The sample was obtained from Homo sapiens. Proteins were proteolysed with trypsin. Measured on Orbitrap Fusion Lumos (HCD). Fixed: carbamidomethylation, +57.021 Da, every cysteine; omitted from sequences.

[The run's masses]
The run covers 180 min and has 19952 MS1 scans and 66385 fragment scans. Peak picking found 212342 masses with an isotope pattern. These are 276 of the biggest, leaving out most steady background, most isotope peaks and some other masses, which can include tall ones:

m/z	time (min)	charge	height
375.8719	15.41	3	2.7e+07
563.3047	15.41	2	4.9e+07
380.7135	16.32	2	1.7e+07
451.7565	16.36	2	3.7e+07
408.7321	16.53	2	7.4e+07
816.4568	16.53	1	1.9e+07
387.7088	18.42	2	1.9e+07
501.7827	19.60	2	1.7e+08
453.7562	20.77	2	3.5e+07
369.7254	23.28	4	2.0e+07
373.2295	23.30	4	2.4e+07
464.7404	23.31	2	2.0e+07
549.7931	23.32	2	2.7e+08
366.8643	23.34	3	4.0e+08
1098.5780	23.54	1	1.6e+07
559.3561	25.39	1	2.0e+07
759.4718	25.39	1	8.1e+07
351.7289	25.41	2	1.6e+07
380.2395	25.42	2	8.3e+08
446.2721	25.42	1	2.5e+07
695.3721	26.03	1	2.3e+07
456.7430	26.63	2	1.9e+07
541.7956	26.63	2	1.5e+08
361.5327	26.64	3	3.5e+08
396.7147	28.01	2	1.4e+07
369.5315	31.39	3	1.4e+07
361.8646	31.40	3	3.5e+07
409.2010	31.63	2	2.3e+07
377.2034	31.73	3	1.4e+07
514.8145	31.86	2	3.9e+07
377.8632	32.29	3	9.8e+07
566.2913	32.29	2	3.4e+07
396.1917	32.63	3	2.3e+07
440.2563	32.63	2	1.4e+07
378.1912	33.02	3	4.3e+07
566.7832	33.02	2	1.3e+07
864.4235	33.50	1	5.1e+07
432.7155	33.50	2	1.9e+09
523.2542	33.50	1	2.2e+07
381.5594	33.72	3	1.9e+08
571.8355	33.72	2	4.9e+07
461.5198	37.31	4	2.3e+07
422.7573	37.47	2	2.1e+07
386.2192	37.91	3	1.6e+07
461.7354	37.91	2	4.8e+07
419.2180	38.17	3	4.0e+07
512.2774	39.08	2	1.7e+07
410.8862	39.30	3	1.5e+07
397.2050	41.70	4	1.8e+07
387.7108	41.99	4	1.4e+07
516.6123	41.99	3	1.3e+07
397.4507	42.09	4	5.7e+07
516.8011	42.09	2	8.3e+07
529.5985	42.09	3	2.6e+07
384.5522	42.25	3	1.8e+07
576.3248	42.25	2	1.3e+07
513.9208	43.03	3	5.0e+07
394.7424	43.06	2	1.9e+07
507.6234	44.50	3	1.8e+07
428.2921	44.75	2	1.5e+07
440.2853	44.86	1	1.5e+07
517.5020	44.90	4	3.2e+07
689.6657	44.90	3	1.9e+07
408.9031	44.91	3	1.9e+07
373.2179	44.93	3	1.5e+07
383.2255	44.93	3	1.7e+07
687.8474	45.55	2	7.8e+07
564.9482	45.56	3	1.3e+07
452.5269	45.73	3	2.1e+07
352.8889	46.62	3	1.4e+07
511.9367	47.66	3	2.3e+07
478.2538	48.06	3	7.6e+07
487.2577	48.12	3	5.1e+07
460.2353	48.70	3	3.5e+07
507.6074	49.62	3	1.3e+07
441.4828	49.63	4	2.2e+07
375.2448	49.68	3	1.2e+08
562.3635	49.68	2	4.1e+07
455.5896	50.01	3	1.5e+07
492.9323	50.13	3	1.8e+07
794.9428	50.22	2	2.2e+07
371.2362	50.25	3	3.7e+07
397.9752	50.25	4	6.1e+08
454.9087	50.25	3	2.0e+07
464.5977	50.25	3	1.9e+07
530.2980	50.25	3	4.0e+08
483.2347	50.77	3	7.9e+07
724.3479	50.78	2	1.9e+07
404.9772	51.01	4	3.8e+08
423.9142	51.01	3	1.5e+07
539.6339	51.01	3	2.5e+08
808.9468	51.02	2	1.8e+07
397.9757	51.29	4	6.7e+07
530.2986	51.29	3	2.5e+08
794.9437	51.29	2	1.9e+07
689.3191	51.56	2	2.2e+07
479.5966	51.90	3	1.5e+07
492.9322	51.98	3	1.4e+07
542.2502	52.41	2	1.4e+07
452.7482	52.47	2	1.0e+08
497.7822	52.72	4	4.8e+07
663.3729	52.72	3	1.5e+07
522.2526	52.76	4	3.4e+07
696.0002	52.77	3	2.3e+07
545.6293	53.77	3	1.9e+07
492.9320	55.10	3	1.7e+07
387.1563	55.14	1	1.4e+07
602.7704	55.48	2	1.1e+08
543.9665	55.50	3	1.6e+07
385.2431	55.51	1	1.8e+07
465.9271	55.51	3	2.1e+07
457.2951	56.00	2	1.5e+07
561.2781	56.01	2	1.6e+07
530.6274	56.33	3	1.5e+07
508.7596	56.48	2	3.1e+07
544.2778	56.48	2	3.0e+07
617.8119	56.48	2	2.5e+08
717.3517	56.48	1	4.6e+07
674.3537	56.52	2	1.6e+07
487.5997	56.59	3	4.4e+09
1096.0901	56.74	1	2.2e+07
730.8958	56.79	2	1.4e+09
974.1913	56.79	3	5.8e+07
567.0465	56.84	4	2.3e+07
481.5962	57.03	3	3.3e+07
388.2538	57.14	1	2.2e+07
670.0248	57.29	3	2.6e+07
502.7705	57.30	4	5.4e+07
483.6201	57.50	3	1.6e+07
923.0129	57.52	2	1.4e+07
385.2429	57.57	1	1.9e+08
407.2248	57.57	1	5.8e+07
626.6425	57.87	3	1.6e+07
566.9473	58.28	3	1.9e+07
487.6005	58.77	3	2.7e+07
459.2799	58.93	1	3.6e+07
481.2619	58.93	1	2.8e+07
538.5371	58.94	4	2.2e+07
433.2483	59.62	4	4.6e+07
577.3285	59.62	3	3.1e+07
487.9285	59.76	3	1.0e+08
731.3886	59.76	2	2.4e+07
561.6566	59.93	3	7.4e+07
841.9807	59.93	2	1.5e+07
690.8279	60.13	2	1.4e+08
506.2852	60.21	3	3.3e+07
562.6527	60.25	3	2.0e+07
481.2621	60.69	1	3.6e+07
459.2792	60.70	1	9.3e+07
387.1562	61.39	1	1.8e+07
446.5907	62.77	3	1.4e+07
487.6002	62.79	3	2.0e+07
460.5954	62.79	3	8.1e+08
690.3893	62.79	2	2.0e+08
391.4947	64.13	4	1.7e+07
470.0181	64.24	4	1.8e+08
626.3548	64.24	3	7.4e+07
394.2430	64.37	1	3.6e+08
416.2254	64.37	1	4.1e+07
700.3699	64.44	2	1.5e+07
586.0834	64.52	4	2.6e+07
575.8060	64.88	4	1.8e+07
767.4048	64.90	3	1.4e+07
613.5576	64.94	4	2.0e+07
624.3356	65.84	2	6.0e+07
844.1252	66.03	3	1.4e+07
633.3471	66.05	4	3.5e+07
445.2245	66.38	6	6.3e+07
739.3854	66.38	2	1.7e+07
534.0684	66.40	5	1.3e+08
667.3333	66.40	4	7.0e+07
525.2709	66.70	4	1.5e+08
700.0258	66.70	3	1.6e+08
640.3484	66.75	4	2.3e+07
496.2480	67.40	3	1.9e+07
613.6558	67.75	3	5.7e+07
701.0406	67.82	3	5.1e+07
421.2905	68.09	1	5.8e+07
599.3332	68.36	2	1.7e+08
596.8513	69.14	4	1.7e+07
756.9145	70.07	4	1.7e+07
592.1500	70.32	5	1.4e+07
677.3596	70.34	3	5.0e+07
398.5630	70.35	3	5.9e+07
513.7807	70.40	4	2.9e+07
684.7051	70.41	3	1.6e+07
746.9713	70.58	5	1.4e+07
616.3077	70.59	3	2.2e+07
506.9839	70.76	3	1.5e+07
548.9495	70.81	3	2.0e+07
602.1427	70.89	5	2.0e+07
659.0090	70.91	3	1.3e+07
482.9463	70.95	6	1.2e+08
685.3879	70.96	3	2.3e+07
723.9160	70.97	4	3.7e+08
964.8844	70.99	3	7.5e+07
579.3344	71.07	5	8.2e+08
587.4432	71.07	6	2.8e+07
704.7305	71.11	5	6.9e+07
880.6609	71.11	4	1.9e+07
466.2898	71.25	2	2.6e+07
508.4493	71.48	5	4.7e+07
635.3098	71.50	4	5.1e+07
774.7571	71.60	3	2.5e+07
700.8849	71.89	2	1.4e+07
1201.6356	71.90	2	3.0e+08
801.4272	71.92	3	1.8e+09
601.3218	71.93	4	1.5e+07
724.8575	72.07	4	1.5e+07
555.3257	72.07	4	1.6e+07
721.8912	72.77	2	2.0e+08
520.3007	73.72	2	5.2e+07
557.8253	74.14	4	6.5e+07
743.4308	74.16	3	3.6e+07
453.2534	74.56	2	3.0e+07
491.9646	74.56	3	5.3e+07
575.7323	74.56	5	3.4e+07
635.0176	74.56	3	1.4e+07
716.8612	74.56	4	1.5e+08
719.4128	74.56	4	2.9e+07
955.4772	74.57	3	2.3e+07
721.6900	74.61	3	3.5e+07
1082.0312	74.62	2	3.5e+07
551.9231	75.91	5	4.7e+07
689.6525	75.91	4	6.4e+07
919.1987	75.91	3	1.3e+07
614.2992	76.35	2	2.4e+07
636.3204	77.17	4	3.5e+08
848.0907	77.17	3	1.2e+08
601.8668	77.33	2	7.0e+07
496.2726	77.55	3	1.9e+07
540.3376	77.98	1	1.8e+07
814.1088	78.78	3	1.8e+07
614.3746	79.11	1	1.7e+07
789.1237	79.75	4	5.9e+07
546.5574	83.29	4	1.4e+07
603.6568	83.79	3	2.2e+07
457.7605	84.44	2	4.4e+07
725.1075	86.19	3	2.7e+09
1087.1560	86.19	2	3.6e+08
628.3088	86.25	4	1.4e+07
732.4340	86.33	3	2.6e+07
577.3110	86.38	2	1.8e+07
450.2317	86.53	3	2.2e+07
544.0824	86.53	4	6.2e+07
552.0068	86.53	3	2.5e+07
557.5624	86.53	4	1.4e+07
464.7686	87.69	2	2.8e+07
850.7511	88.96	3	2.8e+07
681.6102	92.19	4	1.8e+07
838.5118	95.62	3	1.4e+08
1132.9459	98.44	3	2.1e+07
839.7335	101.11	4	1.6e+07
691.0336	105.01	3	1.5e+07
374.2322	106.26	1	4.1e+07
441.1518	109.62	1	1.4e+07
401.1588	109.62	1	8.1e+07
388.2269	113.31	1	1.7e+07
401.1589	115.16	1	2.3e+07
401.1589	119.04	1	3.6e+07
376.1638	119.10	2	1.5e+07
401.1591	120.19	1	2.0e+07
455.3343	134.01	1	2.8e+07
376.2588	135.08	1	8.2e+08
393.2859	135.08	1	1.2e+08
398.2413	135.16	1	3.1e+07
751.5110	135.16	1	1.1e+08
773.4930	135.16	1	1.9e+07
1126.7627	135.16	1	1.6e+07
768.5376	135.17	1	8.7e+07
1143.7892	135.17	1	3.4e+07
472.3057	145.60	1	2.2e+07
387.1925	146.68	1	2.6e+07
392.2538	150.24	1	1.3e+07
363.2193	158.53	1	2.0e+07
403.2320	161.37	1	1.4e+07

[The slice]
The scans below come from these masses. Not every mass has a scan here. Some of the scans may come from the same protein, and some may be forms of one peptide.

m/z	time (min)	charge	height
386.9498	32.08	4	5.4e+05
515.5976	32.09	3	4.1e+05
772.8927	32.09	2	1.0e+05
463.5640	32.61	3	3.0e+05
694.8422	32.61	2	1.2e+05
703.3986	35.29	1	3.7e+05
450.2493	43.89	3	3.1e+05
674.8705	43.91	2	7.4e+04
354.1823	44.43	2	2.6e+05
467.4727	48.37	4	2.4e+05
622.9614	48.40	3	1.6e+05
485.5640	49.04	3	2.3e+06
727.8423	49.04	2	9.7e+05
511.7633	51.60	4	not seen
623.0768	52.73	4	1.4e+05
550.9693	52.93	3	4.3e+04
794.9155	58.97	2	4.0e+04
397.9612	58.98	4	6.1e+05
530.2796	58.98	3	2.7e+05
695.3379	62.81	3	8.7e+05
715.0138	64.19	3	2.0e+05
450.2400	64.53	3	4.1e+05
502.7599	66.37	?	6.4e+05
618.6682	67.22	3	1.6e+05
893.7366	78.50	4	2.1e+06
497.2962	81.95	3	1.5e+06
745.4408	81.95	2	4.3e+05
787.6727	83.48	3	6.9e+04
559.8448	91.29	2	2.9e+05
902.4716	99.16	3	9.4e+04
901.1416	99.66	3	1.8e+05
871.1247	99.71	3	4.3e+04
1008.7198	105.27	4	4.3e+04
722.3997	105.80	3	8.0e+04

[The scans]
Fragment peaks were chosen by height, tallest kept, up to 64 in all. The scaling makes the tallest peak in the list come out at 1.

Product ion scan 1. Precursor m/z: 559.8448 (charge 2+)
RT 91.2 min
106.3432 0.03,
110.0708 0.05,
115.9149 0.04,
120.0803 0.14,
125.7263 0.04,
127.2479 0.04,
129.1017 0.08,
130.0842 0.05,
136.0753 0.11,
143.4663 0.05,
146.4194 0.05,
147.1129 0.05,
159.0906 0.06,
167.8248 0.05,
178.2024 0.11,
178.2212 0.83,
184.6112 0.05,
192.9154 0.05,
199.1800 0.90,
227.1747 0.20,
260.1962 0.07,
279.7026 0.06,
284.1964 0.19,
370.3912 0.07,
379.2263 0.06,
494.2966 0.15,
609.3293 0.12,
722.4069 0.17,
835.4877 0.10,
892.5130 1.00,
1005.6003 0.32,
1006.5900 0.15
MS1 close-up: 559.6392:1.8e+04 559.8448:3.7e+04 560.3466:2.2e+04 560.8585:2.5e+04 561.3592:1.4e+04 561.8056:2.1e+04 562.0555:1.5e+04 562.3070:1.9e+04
Best match: ILGLLDAYLK
Confidence: very strong
Matched peaks: y8 892.51; a2 199.18; y9 1005.60; b2 227.17; b3 284.20; y6 722.41; y4 494.30; y5 609.33; imm(Y) 136.08; y7 835.49; y1-H2O 129.10; y2 260.20; y1 147.11; y1-NH3 130.08

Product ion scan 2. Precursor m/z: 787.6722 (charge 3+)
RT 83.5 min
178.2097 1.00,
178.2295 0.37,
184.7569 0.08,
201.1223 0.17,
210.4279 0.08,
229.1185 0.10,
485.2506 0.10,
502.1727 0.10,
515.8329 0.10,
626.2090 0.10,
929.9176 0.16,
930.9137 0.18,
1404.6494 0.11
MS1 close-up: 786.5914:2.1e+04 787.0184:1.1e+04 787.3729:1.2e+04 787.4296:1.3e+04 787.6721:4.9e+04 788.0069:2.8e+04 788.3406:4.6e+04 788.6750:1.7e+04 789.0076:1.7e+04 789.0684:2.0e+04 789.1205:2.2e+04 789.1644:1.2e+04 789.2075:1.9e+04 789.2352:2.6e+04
Best match: VENCPDELYDIMK(gg)M(ox)CWK
Confidence: very weak
Other contenders: VENCPDELYDIM(ox)K(gg)MCWK [very weak]
The site of the modification is ambiguous.
Matched peaks (best match): a2 201.12; y13++ 929.92; b2 229.12

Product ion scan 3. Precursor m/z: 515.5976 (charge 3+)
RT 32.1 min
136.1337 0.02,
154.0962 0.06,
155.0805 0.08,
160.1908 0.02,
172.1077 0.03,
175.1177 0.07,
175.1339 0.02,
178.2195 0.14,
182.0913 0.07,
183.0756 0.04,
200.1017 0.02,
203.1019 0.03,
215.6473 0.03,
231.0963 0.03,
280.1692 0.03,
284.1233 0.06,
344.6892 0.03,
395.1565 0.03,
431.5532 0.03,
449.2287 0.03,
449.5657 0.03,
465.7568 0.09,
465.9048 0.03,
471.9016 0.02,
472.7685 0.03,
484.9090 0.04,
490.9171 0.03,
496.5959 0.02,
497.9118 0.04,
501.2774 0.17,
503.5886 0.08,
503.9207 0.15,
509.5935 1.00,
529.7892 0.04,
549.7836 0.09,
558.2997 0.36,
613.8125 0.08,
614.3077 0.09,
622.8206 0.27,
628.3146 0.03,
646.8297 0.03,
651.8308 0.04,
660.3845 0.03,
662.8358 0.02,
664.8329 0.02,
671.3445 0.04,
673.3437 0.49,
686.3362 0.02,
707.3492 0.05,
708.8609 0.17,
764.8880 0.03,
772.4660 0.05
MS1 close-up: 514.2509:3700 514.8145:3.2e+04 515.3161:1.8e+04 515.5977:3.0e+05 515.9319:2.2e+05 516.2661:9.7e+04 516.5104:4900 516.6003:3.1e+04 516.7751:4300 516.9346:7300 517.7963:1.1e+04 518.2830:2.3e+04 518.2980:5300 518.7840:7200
Best match: QATENAK(gg)EEVRR
Confidence: very strong
Matched peaks: precursor-H2O+++ 509.59; y10++ 673.34; y8++ 558.30; y9++ 622.82; y7++ 501.28; y11++ 708.86; y9-NH3++ 614.31; y8-NH3++ 549.78; y6++ 465.76; y9-H2O++ 613.81; y1 175.12; b2-H2O 182.09; b3-NH3 284.12; y5-NH3 671.34; b2-NH3 183.08; y3++ 215.65; a2 172.11; y10+++ 13C 449.57; y10+++ 449.23; y5++ 344.69; internal TE-CO 203.10; y4++ 280.17; internal TE 231.10; y10-NH3++ 664.83; b2 200.10

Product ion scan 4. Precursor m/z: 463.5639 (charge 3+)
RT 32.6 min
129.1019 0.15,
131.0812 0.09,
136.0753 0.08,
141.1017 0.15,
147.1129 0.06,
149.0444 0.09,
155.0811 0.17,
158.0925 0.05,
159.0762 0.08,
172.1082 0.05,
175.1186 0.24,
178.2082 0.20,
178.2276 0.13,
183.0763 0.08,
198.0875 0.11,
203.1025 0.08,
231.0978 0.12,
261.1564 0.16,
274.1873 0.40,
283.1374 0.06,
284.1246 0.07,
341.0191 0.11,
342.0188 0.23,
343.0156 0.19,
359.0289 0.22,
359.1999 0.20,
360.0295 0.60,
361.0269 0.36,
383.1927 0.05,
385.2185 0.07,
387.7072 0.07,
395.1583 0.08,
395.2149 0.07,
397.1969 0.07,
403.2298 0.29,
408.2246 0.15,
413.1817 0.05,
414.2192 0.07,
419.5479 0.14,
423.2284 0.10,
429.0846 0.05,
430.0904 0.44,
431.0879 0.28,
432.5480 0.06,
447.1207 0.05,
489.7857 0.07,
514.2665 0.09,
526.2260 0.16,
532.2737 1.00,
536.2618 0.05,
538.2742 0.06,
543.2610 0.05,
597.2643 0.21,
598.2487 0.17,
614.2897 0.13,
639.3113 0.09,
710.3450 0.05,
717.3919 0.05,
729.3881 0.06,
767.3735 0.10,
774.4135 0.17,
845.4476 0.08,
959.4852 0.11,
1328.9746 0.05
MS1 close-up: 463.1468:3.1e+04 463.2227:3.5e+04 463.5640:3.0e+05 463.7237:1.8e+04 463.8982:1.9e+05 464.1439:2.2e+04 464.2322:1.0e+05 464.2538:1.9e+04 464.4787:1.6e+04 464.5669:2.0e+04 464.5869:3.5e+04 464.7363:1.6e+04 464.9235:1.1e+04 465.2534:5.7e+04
Compared with scan 3, the neutral mass is about 156.10 Da lighter. The peaks in common include that scan's y1. Moved by the same mass, divided by the ion's charge: that scan's y6++ to 387.71 (y5++ here), y7++ to 423.23 (y6++ here), y10+++ to 397.20 (y9+++ here).
Best match: QATENAK(gg)EEVR
Confidence: very strong
Matched peaks: y4 532.27; y2 274.19; y3 403.23; y1 175.12; b6-H2O 597.26; b6-NH3 598.25; y5 774.41; b5-H2O 526.23; y7 959.49; y6++ 423.23; y4-H2O 514.27; b2-NH3 183.08; y6 845.45; b3-NH3 284.12; y6-H2O++ 414.22; y9+++ 397.20; y5++ 387.71; y3-H2O 385.22; b3-H2O 283.14; y1-NH3 158.09; a2 172.11; y8-NH3++ 536.26

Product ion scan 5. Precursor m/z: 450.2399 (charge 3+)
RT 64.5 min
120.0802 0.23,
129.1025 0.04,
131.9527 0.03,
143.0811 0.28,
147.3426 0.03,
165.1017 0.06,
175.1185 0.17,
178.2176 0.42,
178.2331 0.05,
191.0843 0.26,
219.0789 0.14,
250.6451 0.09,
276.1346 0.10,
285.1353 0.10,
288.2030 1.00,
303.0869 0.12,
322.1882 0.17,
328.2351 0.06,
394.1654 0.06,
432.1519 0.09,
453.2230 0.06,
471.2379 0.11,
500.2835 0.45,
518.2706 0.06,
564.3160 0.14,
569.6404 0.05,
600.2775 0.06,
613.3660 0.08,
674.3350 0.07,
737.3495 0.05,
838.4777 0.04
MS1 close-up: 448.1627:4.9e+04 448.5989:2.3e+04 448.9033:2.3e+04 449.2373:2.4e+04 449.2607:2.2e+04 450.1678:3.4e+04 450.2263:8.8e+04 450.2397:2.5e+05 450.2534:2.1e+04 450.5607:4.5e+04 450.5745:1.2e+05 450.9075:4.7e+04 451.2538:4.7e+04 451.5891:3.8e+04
Best match: SMFQK(gg)LPDIR
Confidence: very strong
Matched peaks: y2 288.20; y4 500.28; a2 191.08; imm(F) 120.08; y1 175.12; b2 219.08; internal FQ 276.13; y4++ 250.65; y5 613.37; internal FQK(gg) 518.27; y6-NH3 838.48

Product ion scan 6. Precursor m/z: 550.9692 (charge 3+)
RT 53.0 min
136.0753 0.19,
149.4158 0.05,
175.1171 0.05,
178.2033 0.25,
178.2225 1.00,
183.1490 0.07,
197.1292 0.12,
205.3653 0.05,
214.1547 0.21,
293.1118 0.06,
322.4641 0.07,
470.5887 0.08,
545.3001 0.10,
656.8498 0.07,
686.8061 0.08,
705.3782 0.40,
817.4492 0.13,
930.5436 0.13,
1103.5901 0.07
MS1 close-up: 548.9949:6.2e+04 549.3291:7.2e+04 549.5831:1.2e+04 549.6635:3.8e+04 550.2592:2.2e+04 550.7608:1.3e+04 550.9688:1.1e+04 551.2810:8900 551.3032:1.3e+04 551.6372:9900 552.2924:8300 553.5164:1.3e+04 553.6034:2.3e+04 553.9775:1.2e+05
Best match: QLPSSHALEAK(gg)LSR
Confidence: strong
Matched peaks: y12++ 705.38; a2 214.15; y6 817.45; y7 930.54; precursor-NH3+++ 545.30; y12+++ 470.59; y11++ 656.85; y1 175.12

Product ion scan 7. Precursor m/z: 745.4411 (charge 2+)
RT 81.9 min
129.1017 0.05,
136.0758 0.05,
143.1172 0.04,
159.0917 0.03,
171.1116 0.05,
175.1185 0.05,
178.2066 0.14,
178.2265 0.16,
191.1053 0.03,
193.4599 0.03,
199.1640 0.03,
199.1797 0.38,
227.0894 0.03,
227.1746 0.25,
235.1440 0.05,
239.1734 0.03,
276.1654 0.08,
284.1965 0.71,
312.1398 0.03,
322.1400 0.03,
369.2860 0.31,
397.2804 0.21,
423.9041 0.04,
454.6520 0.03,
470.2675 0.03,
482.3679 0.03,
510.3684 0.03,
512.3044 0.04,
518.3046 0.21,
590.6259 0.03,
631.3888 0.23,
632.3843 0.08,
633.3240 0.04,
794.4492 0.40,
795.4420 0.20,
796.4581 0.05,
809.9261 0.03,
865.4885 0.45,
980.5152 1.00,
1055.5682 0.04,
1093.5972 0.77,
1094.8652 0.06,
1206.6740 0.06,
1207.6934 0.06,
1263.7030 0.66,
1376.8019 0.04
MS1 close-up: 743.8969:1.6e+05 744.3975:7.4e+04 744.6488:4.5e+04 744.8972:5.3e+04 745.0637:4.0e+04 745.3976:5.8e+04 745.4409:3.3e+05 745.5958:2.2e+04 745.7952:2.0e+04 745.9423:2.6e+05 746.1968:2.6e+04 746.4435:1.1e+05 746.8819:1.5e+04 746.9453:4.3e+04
Against scan 1, the neutral mass is about 371.19 Da heavier. Shared peaks include scan 1's b2 and b3. Moved by the same mass: that scan's y1 to 518.30 (y3 here), y2 to 631.39 (y4 here), y4 to 865.49 (y6 here), y5 to 980.52 (y7 here), y6 to 1093.60 (y8 here).
Best match: ILGLLDAYLK(gg)TR
Confidence: very strong
Matched peaks: y7 980.52; y8 1093.60; b3 284.20; y10 1263.70; y6 865.49; y5 794.45; a2 199.18; a4 369.29; b2 227.17; y4 631.39; b4 397.28; y3 518.30; y2 276.17; y9 1206.67; imm(Y) 136.08; internal LG 171.11; y1 175.12; internal LG-CO 143.12; a5 482.37; b5 510.37

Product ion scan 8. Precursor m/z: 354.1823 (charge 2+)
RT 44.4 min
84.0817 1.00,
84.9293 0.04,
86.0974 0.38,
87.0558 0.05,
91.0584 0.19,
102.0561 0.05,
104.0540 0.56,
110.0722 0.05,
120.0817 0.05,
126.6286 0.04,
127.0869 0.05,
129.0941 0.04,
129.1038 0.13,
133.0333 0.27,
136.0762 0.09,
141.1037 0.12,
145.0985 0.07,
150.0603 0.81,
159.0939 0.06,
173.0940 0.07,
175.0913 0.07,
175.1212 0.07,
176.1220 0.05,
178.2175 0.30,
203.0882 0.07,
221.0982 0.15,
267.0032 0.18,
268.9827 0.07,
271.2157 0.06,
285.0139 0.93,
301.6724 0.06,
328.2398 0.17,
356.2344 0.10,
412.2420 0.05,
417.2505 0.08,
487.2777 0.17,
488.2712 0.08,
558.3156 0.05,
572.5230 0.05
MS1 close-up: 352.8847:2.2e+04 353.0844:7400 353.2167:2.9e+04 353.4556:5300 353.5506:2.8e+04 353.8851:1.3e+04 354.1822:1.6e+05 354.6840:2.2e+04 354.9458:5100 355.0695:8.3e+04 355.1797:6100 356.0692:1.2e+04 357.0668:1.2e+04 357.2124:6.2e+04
Best match: no peptide assigned

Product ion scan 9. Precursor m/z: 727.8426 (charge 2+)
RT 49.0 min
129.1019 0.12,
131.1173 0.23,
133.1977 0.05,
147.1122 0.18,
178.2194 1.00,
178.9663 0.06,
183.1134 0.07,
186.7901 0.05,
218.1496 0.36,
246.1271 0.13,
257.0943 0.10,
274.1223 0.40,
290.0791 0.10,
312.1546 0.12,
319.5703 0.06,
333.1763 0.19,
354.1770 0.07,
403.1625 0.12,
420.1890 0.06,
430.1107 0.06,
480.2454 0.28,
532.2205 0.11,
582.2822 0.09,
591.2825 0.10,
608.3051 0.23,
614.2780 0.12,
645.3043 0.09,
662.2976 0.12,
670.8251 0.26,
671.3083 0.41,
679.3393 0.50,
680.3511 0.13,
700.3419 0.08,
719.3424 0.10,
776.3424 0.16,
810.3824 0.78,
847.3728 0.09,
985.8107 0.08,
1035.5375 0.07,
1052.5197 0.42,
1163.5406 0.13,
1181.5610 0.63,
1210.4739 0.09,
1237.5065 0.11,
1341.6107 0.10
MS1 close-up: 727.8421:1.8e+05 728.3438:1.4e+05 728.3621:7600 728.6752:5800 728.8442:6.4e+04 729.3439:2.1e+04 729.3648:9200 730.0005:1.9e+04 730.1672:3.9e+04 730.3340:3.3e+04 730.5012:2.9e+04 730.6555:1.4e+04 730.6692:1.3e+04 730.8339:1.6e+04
Best match: LCEK(gg)MAQFDAK
Confidence: very strong
Matched peaks: y7 810.38; y9 1181.56; y6 679.34; y8 1052.52; y10++ 671.31; b2 274.12; y2 218.15; y4 480.25; y5 608.31; y3 333.18; y1 147.11; b5 776.34; a2 246.13; y9-H2O 1163.54; b3 403.16; y1-H2O 129.10; y10-H2O++ 662.30; internal CEK(gg) 532.22; y9++ 591.28; internal CE 290.08; b4 645.30; y9-H2O++ 582.28; b6 847.37

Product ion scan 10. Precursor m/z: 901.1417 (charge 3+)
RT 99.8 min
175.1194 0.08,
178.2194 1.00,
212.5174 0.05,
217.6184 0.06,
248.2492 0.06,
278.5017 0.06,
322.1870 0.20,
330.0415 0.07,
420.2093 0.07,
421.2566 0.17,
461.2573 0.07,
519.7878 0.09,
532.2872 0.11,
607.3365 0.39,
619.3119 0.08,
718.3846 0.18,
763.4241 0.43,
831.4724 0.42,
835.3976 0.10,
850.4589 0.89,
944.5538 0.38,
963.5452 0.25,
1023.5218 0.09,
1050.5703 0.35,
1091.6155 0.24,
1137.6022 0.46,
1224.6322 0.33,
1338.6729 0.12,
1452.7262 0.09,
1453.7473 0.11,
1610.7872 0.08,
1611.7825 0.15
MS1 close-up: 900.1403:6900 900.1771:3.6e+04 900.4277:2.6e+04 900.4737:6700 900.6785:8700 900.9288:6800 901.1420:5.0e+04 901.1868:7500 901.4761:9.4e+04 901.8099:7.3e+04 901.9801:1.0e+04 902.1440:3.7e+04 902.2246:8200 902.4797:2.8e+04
Best match: KNAFASVILFGTNNSSSISGVWVFR
Confidence: very strong
Matched peaks: y7 850.46; y10 1137.60; y6 763.42; b8 831.47; y4 607.34; b9 944.55; y9 1050.57; y11 1224.63; y8 963.55; b10 1091.62; y2 322.19; b7 718.38; y3 421.26; y12 1338.67; b5 532.29; y13 1452.73; y1 175.12; b6 619.31; y15 1610.79; b4 461.26

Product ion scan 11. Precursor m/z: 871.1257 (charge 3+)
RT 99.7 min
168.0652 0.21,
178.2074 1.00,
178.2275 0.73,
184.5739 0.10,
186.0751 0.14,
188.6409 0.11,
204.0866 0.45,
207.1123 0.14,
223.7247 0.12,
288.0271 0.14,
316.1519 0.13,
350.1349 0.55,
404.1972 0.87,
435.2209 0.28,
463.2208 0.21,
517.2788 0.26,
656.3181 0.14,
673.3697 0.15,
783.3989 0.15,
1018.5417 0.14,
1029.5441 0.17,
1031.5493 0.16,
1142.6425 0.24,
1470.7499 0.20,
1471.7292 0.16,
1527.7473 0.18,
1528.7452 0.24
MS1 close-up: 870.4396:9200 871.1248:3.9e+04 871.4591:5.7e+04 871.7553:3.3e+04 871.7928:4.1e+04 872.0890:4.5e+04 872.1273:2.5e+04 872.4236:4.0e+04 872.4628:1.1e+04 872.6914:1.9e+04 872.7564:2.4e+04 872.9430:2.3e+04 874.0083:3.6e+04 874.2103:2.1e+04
Best match: FSDLIQLVDFYQLNK(gg)GVLPCK
Confidence: strong
Matched peaks: y3 404.20; b3 350.13; y4 517.28; y9 1142.64; b4 463.22; y8 1029.54; b9 1031.55; y6 673.37; a2 207.11; y16++ 1018.54; internal SDL 316.15

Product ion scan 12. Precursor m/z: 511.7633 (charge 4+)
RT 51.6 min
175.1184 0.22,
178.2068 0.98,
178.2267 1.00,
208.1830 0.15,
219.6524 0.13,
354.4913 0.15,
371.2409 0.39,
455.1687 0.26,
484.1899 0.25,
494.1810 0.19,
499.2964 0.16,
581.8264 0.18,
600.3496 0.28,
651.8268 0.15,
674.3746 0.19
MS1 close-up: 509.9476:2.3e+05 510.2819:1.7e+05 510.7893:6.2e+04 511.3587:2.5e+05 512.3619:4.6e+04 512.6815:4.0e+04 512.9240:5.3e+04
Best match: GKDSLSDDGVDLK(gg)TQPVR
Confidence: weak
Other contenders: GK(gg)DSLSDDGVDLKTQPVR [very weak]
The site of the modification is ambiguous.
Matched peaks (best match): y3 371.24; y5 600.35; y1 175.12; y4 499.30

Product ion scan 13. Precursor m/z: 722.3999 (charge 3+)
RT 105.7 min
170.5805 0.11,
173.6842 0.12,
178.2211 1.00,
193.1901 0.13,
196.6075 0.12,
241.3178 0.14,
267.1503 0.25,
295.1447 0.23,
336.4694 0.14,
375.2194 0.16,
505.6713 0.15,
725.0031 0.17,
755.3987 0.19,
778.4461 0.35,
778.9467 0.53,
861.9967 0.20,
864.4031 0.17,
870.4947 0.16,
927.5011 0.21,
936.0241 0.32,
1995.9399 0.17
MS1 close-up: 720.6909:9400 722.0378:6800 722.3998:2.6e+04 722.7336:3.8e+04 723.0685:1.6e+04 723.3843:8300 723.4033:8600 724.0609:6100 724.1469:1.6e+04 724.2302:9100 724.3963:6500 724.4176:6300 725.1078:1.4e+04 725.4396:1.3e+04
Best match: FFMAIPFIRPLRDWLSR
Confidence: weak
Matched peaks: y12++ 13C 778.95; y12++ 778.45; y15++ 936.02; a2 267.15; b2 295.14; y7-H2O 927.50; y14-NH3++ 862.00; y14++ 870.49

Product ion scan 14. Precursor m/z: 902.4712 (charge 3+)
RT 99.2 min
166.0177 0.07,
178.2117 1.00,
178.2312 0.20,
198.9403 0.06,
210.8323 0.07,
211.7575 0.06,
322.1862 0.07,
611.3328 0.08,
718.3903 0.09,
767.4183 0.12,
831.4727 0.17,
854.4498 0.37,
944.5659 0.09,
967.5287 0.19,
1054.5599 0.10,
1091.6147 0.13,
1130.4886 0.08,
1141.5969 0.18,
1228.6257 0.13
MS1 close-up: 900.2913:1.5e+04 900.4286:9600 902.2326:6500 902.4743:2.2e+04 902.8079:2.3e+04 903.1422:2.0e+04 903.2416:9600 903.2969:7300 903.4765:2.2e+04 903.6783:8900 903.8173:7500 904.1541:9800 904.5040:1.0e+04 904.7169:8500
Compared with scan 10, this peptide measures about 3.99 Da heavier. The peaks in common include scan 10's b7, b8, b9, b10 and y2. Shifted by that mass: scan 10's y4 to 611.33, y6 to 767.42, y7 to 854.45, y8 to 967.53, y9 to 1054.56.
Best match: KNAFASVILFGTNNSSSISGVW(kyn)VFR
Confidence: strong
Matched peaks: y7 854.45; y8 967.53; y10 1141.60; b8 831.47; y11 1228.63; b10 1091.61; y6 767.42; y9 1054.56; b9 944.57; b7 718.39; y4 611.33; y2 322.19

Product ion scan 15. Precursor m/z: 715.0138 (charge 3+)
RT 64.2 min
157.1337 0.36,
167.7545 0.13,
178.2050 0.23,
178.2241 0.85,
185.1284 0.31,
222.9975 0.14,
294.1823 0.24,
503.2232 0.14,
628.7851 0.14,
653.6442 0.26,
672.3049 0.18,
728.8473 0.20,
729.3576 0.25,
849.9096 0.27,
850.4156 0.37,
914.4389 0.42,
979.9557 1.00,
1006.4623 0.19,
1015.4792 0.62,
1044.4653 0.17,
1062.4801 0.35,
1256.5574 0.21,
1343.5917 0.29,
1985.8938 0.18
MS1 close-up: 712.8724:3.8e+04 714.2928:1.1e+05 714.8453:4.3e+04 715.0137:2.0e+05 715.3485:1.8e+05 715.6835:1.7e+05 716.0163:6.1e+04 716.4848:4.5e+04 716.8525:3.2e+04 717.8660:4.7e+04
Best match: IAMEK(gg)LSGHQFENYSFK
Confidence: very strong
Matched peaks: y15++ 979.96; y16++ 1015.48; y14++ 914.44; y13++ 13C 850.42; a2 157.13; y8 1062.48; b2 185.13; y11 1343.59; y13++ 849.91; y15+++ 653.64; y2 294.18; y10 1256.56; y12++ 728.85; y16-H2O++ 1006.46; y11++ 672.30; y8-H2O 1044.47; y10++ 628.79

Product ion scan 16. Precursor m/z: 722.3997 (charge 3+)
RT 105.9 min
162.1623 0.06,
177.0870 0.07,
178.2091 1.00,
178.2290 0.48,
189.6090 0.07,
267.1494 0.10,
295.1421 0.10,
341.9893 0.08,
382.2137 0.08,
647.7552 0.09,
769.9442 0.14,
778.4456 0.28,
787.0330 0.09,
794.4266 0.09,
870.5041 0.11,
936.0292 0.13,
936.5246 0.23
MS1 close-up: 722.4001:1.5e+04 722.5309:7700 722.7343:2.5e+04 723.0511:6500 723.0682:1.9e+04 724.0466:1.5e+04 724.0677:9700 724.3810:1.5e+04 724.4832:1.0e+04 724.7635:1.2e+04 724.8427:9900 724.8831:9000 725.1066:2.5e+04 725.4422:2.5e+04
Best match: FFMAIPFIRPLRDWLSR
Confidence: weak
Matched peaks: y12++ 778.45; y15++ 13C 936.52; y12-NH3++ 769.94; y15++ 936.03; y14++ 870.50; a2 267.15; b2 295.14; b13-NH3++ 794.43

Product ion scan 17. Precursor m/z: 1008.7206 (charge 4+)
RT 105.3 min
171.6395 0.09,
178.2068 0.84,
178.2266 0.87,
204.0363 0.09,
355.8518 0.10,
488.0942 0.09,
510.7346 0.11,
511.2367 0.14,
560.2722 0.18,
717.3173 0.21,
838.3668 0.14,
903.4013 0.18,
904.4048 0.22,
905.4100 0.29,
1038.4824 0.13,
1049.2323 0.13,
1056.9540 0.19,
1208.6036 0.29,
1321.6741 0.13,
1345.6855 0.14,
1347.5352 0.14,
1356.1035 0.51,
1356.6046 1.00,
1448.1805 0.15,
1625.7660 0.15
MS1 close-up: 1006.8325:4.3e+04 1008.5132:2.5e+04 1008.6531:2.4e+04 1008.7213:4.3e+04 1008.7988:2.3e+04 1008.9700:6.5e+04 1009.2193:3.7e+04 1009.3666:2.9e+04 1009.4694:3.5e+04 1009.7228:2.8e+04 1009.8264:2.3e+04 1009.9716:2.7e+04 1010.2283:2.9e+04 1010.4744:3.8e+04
Best match: KYSNEDTLSVALPYFWEHFDKDGWSLWYSEYR
Confidence: weak
Matched peaks: y20++ 13C 1356.60; y20++ 1356.10; b11 1208.60; y20+++ 904.40; y5 717.32; b10-H2O++ 560.27; y6 903.40; y22++ 1448.18; b9-NH3++ 511.24; b7 838.37; b9 1038.48; b12 1321.67; b9-H2O++ 510.73

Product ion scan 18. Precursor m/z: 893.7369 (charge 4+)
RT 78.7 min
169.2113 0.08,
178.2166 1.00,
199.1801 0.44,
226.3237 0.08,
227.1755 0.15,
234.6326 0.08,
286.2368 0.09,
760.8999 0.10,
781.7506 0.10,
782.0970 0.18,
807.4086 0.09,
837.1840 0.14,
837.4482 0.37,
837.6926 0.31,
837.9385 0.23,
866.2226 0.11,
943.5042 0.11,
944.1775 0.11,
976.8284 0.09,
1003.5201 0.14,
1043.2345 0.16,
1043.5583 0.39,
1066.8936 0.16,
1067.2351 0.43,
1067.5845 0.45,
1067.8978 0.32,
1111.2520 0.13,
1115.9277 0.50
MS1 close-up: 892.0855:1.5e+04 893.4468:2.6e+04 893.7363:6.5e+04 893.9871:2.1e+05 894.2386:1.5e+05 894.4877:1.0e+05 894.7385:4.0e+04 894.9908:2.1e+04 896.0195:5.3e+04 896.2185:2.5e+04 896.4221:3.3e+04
Best match: unknown

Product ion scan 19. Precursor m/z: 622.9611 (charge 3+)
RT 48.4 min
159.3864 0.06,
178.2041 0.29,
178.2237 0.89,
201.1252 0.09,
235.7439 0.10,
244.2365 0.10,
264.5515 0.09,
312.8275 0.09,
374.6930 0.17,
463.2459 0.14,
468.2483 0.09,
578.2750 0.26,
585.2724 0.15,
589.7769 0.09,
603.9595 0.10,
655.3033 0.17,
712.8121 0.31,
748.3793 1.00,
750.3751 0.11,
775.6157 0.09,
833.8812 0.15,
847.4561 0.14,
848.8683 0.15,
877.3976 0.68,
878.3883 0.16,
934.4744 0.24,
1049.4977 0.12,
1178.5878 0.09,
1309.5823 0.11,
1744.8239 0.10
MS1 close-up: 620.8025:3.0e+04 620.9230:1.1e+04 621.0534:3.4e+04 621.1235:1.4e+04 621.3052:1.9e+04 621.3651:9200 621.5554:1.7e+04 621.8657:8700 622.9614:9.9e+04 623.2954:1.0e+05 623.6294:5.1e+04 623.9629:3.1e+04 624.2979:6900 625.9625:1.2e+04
Best match: ISK(gg)DMEDSVGLDCKR
Confidence: very strong
Matched peaks: y6 748.38; y14++ 877.40; y12++ 712.81; y4 578.28; y8 934.47; y11++ 655.30; y6++ 374.69; y13++ 833.88; y7 847.46; y3 463.25; y9 1049.50; y11 1309.58; b2 201.13; y10++ 589.78

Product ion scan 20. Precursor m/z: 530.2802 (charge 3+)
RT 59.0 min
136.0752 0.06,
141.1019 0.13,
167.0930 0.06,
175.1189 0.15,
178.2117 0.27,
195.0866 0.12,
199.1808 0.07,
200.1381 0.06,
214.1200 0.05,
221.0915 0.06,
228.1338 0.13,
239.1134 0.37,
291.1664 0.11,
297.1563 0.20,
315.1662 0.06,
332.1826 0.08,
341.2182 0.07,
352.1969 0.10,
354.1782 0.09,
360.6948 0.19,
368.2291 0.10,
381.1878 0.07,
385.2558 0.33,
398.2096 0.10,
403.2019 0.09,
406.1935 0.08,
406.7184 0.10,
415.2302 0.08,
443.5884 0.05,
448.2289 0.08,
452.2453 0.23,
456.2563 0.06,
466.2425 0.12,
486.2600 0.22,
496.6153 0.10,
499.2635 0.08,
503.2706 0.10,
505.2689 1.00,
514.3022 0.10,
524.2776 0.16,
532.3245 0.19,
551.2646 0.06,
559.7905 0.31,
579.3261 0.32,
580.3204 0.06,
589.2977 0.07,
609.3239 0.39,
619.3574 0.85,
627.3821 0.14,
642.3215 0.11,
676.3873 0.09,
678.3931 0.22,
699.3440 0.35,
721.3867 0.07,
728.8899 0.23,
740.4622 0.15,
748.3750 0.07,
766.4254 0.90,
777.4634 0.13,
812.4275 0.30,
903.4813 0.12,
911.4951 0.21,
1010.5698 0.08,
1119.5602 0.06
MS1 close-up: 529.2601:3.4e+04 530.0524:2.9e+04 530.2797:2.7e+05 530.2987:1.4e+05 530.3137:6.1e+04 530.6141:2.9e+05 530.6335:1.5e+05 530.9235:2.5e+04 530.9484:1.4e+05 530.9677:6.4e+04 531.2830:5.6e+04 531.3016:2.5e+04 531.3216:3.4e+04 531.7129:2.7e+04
Best match: EK(gg)VNTHFSFPLR
Confidence: very strong
Matched peaks: y6 766.43; y5 619.36; y10++ 609.32; b11-NH3++ 699.34; y3 385.26; y9++ 559.79; y7++ 452.25; internal VNT-H2O 297.16; y4 532.32; precursor-H2O+++ 524.28; y1 175.12; y7 903.48; y3-NH3 368.23; b6-H2O++ 403.20; b2-H2O 354.18; y11-H2O++ 721.39; internal K(gg)VN 456.26; internal VNT 315.17

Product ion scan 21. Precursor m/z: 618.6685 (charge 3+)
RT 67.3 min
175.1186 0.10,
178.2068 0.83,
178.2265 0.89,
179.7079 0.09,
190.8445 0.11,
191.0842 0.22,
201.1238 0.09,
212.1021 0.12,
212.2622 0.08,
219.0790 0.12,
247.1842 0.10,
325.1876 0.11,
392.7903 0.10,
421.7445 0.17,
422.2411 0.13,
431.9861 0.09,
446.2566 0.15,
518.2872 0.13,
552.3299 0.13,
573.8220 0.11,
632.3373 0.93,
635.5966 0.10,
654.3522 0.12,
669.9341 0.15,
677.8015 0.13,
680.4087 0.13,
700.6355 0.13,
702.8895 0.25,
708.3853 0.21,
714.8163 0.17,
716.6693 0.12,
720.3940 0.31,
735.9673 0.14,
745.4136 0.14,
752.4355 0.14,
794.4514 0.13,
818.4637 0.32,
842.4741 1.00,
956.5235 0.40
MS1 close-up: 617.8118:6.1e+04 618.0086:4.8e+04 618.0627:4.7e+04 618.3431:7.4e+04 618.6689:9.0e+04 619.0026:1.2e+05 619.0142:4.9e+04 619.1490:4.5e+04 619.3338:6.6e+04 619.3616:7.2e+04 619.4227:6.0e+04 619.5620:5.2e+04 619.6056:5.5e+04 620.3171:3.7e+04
Best match: MSPVK(gg)QLNPINLTER
Confidence: very strong
Matched peaks: y7 842.47; y5 632.34; y8 956.52; y13++ 818.46; y11++ 720.39; a2 191.08; y7++ 421.74; y6 745.41; internal PVK(gg)QL 680.41; internal PVK(gg)QLN 794.45; y4 518.29; b2 219.08; internal NP 212.10; internal LNP 325.19; y1 175.12

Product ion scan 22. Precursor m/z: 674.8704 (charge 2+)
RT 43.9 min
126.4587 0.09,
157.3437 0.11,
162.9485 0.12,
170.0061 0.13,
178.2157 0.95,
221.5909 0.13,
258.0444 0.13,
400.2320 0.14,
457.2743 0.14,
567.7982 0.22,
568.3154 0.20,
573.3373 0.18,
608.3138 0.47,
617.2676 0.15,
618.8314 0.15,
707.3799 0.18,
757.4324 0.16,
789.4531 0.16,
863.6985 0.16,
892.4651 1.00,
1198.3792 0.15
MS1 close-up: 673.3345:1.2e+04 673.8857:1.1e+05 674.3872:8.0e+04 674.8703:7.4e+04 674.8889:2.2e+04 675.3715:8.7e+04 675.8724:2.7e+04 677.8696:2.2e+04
Best match: LTK(gg)GQVGGTFAR
Confidence: strong
Matched peaks: y9 892.47; y6 608.31; y10++ 567.80; y7 707.38; b3 457.27

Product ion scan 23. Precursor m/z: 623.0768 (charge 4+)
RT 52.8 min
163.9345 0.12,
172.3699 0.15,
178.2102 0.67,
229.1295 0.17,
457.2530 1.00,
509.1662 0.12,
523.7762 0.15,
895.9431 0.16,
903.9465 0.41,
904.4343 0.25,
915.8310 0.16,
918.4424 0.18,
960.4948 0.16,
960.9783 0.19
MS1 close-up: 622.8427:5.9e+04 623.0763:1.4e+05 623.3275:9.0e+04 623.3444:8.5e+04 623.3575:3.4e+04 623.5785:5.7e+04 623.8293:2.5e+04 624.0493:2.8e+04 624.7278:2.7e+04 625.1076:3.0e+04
Best match: DPTSNK(gg)QQRPVPESQLLPGQR
Confidence: weak
Matched peaks: y4 457.25; b15++ 903.95; y4++ 229.13; b16++ 960.49

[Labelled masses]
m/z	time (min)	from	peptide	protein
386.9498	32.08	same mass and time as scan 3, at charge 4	QATENAK(gg)EEVRR	EEF1G
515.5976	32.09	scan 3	QATENAK(gg)EEVRR	EEF1G
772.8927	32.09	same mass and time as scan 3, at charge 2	QATENAK(gg)EEVRR	EEF1G
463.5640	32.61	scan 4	QATENAK(gg)EEVR	EEF1G
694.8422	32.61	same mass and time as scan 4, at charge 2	QATENAK(gg)EEVR	EEF1G
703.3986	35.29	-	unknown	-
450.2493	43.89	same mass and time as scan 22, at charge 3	LTK(gg)GQVGGTFAR	POLA2
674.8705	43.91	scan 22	LTK(gg)GQVGGTFAR	POLA2
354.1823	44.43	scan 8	unknown	-
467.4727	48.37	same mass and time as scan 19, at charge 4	ISK(gg)DMEDSVGLDCKR	VANGL1
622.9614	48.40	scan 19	ISK(gg)DMEDSVGLDCKR	VANGL1
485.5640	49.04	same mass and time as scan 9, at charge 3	LCEK(gg)MAQFDAK	EEF1G
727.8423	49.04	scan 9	LCEK(gg)MAQFDAK	EEF1G
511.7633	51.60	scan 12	GKDSLSDDGVDLK(gg)TQPVR (only a guess)	LYN, if the peptide is right
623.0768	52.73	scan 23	DPTSNK(gg)QQRPVPESQLLPGQR (uncertain)	LYN, if the peptide is right
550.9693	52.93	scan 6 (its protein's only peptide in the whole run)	QLPSSHALEAK(gg)LSR	SLC35F5 (rests on one peptide)
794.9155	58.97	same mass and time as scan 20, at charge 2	EK(gg)VNTHFSFPLR	USP34
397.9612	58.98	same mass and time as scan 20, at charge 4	EK(gg)VNTHFSFPLR	USP34
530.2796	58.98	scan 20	EK(gg)VNTHFSFPLR	USP34
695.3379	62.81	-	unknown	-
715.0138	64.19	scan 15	IAMEK(gg)LSGHQFENYSFK	IGF2BP2
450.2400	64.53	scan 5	SMFQK(gg)LPDIR	POLA2
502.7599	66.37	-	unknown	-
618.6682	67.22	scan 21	MSPVK(gg)QLNPINLTER	RTCA
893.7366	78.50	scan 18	unknown	-
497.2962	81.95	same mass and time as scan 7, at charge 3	ILGLLDAYLK(gg)TR	EEF1G
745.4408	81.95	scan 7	ILGLLDAYLK(gg)TR	EEF1G
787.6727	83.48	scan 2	VENCPDELYDIMK(gg)M(ox)CWK (only a guess)	LYN, if the peptide is right
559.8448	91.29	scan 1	ILGLLDAYLK	EEF1G
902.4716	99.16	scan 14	KNAFASVILFGTNNSSSISGVW(kyn)VFR	EEF1G
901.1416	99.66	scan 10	KNAFASVILFGTNNSSSISGVWVFR	EEF1G
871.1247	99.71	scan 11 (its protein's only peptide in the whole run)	FSDLIQLVDFYQLNK(gg)GVLPCK	GRB10 (rests on one peptide)
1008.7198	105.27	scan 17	KYSNEDTLSVALPYFWEHFDKDGWSLWYSEYR (uncertain)	EEF1G, if the peptide is right
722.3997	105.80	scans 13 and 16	FFMAIPFIRPLRDWLSR (uncertain)	DCP2, if the peptide is right

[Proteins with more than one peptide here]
- Scans 1, 3, 4, 7, 9, 10 and 14: 6 peptides of Elongation factor 1-gamma (EEF1G, P26641). These scans cover residues 126-149, 209-219 and 354-378 of its 437 residues. Scan 17 may belong here too.
- Scans 5 and 22: 2 peptides of DNA polymerase alpha subunit B (POLA2, Q14181). These scans cover residues 208-217 and 562-573 of its 598 residues.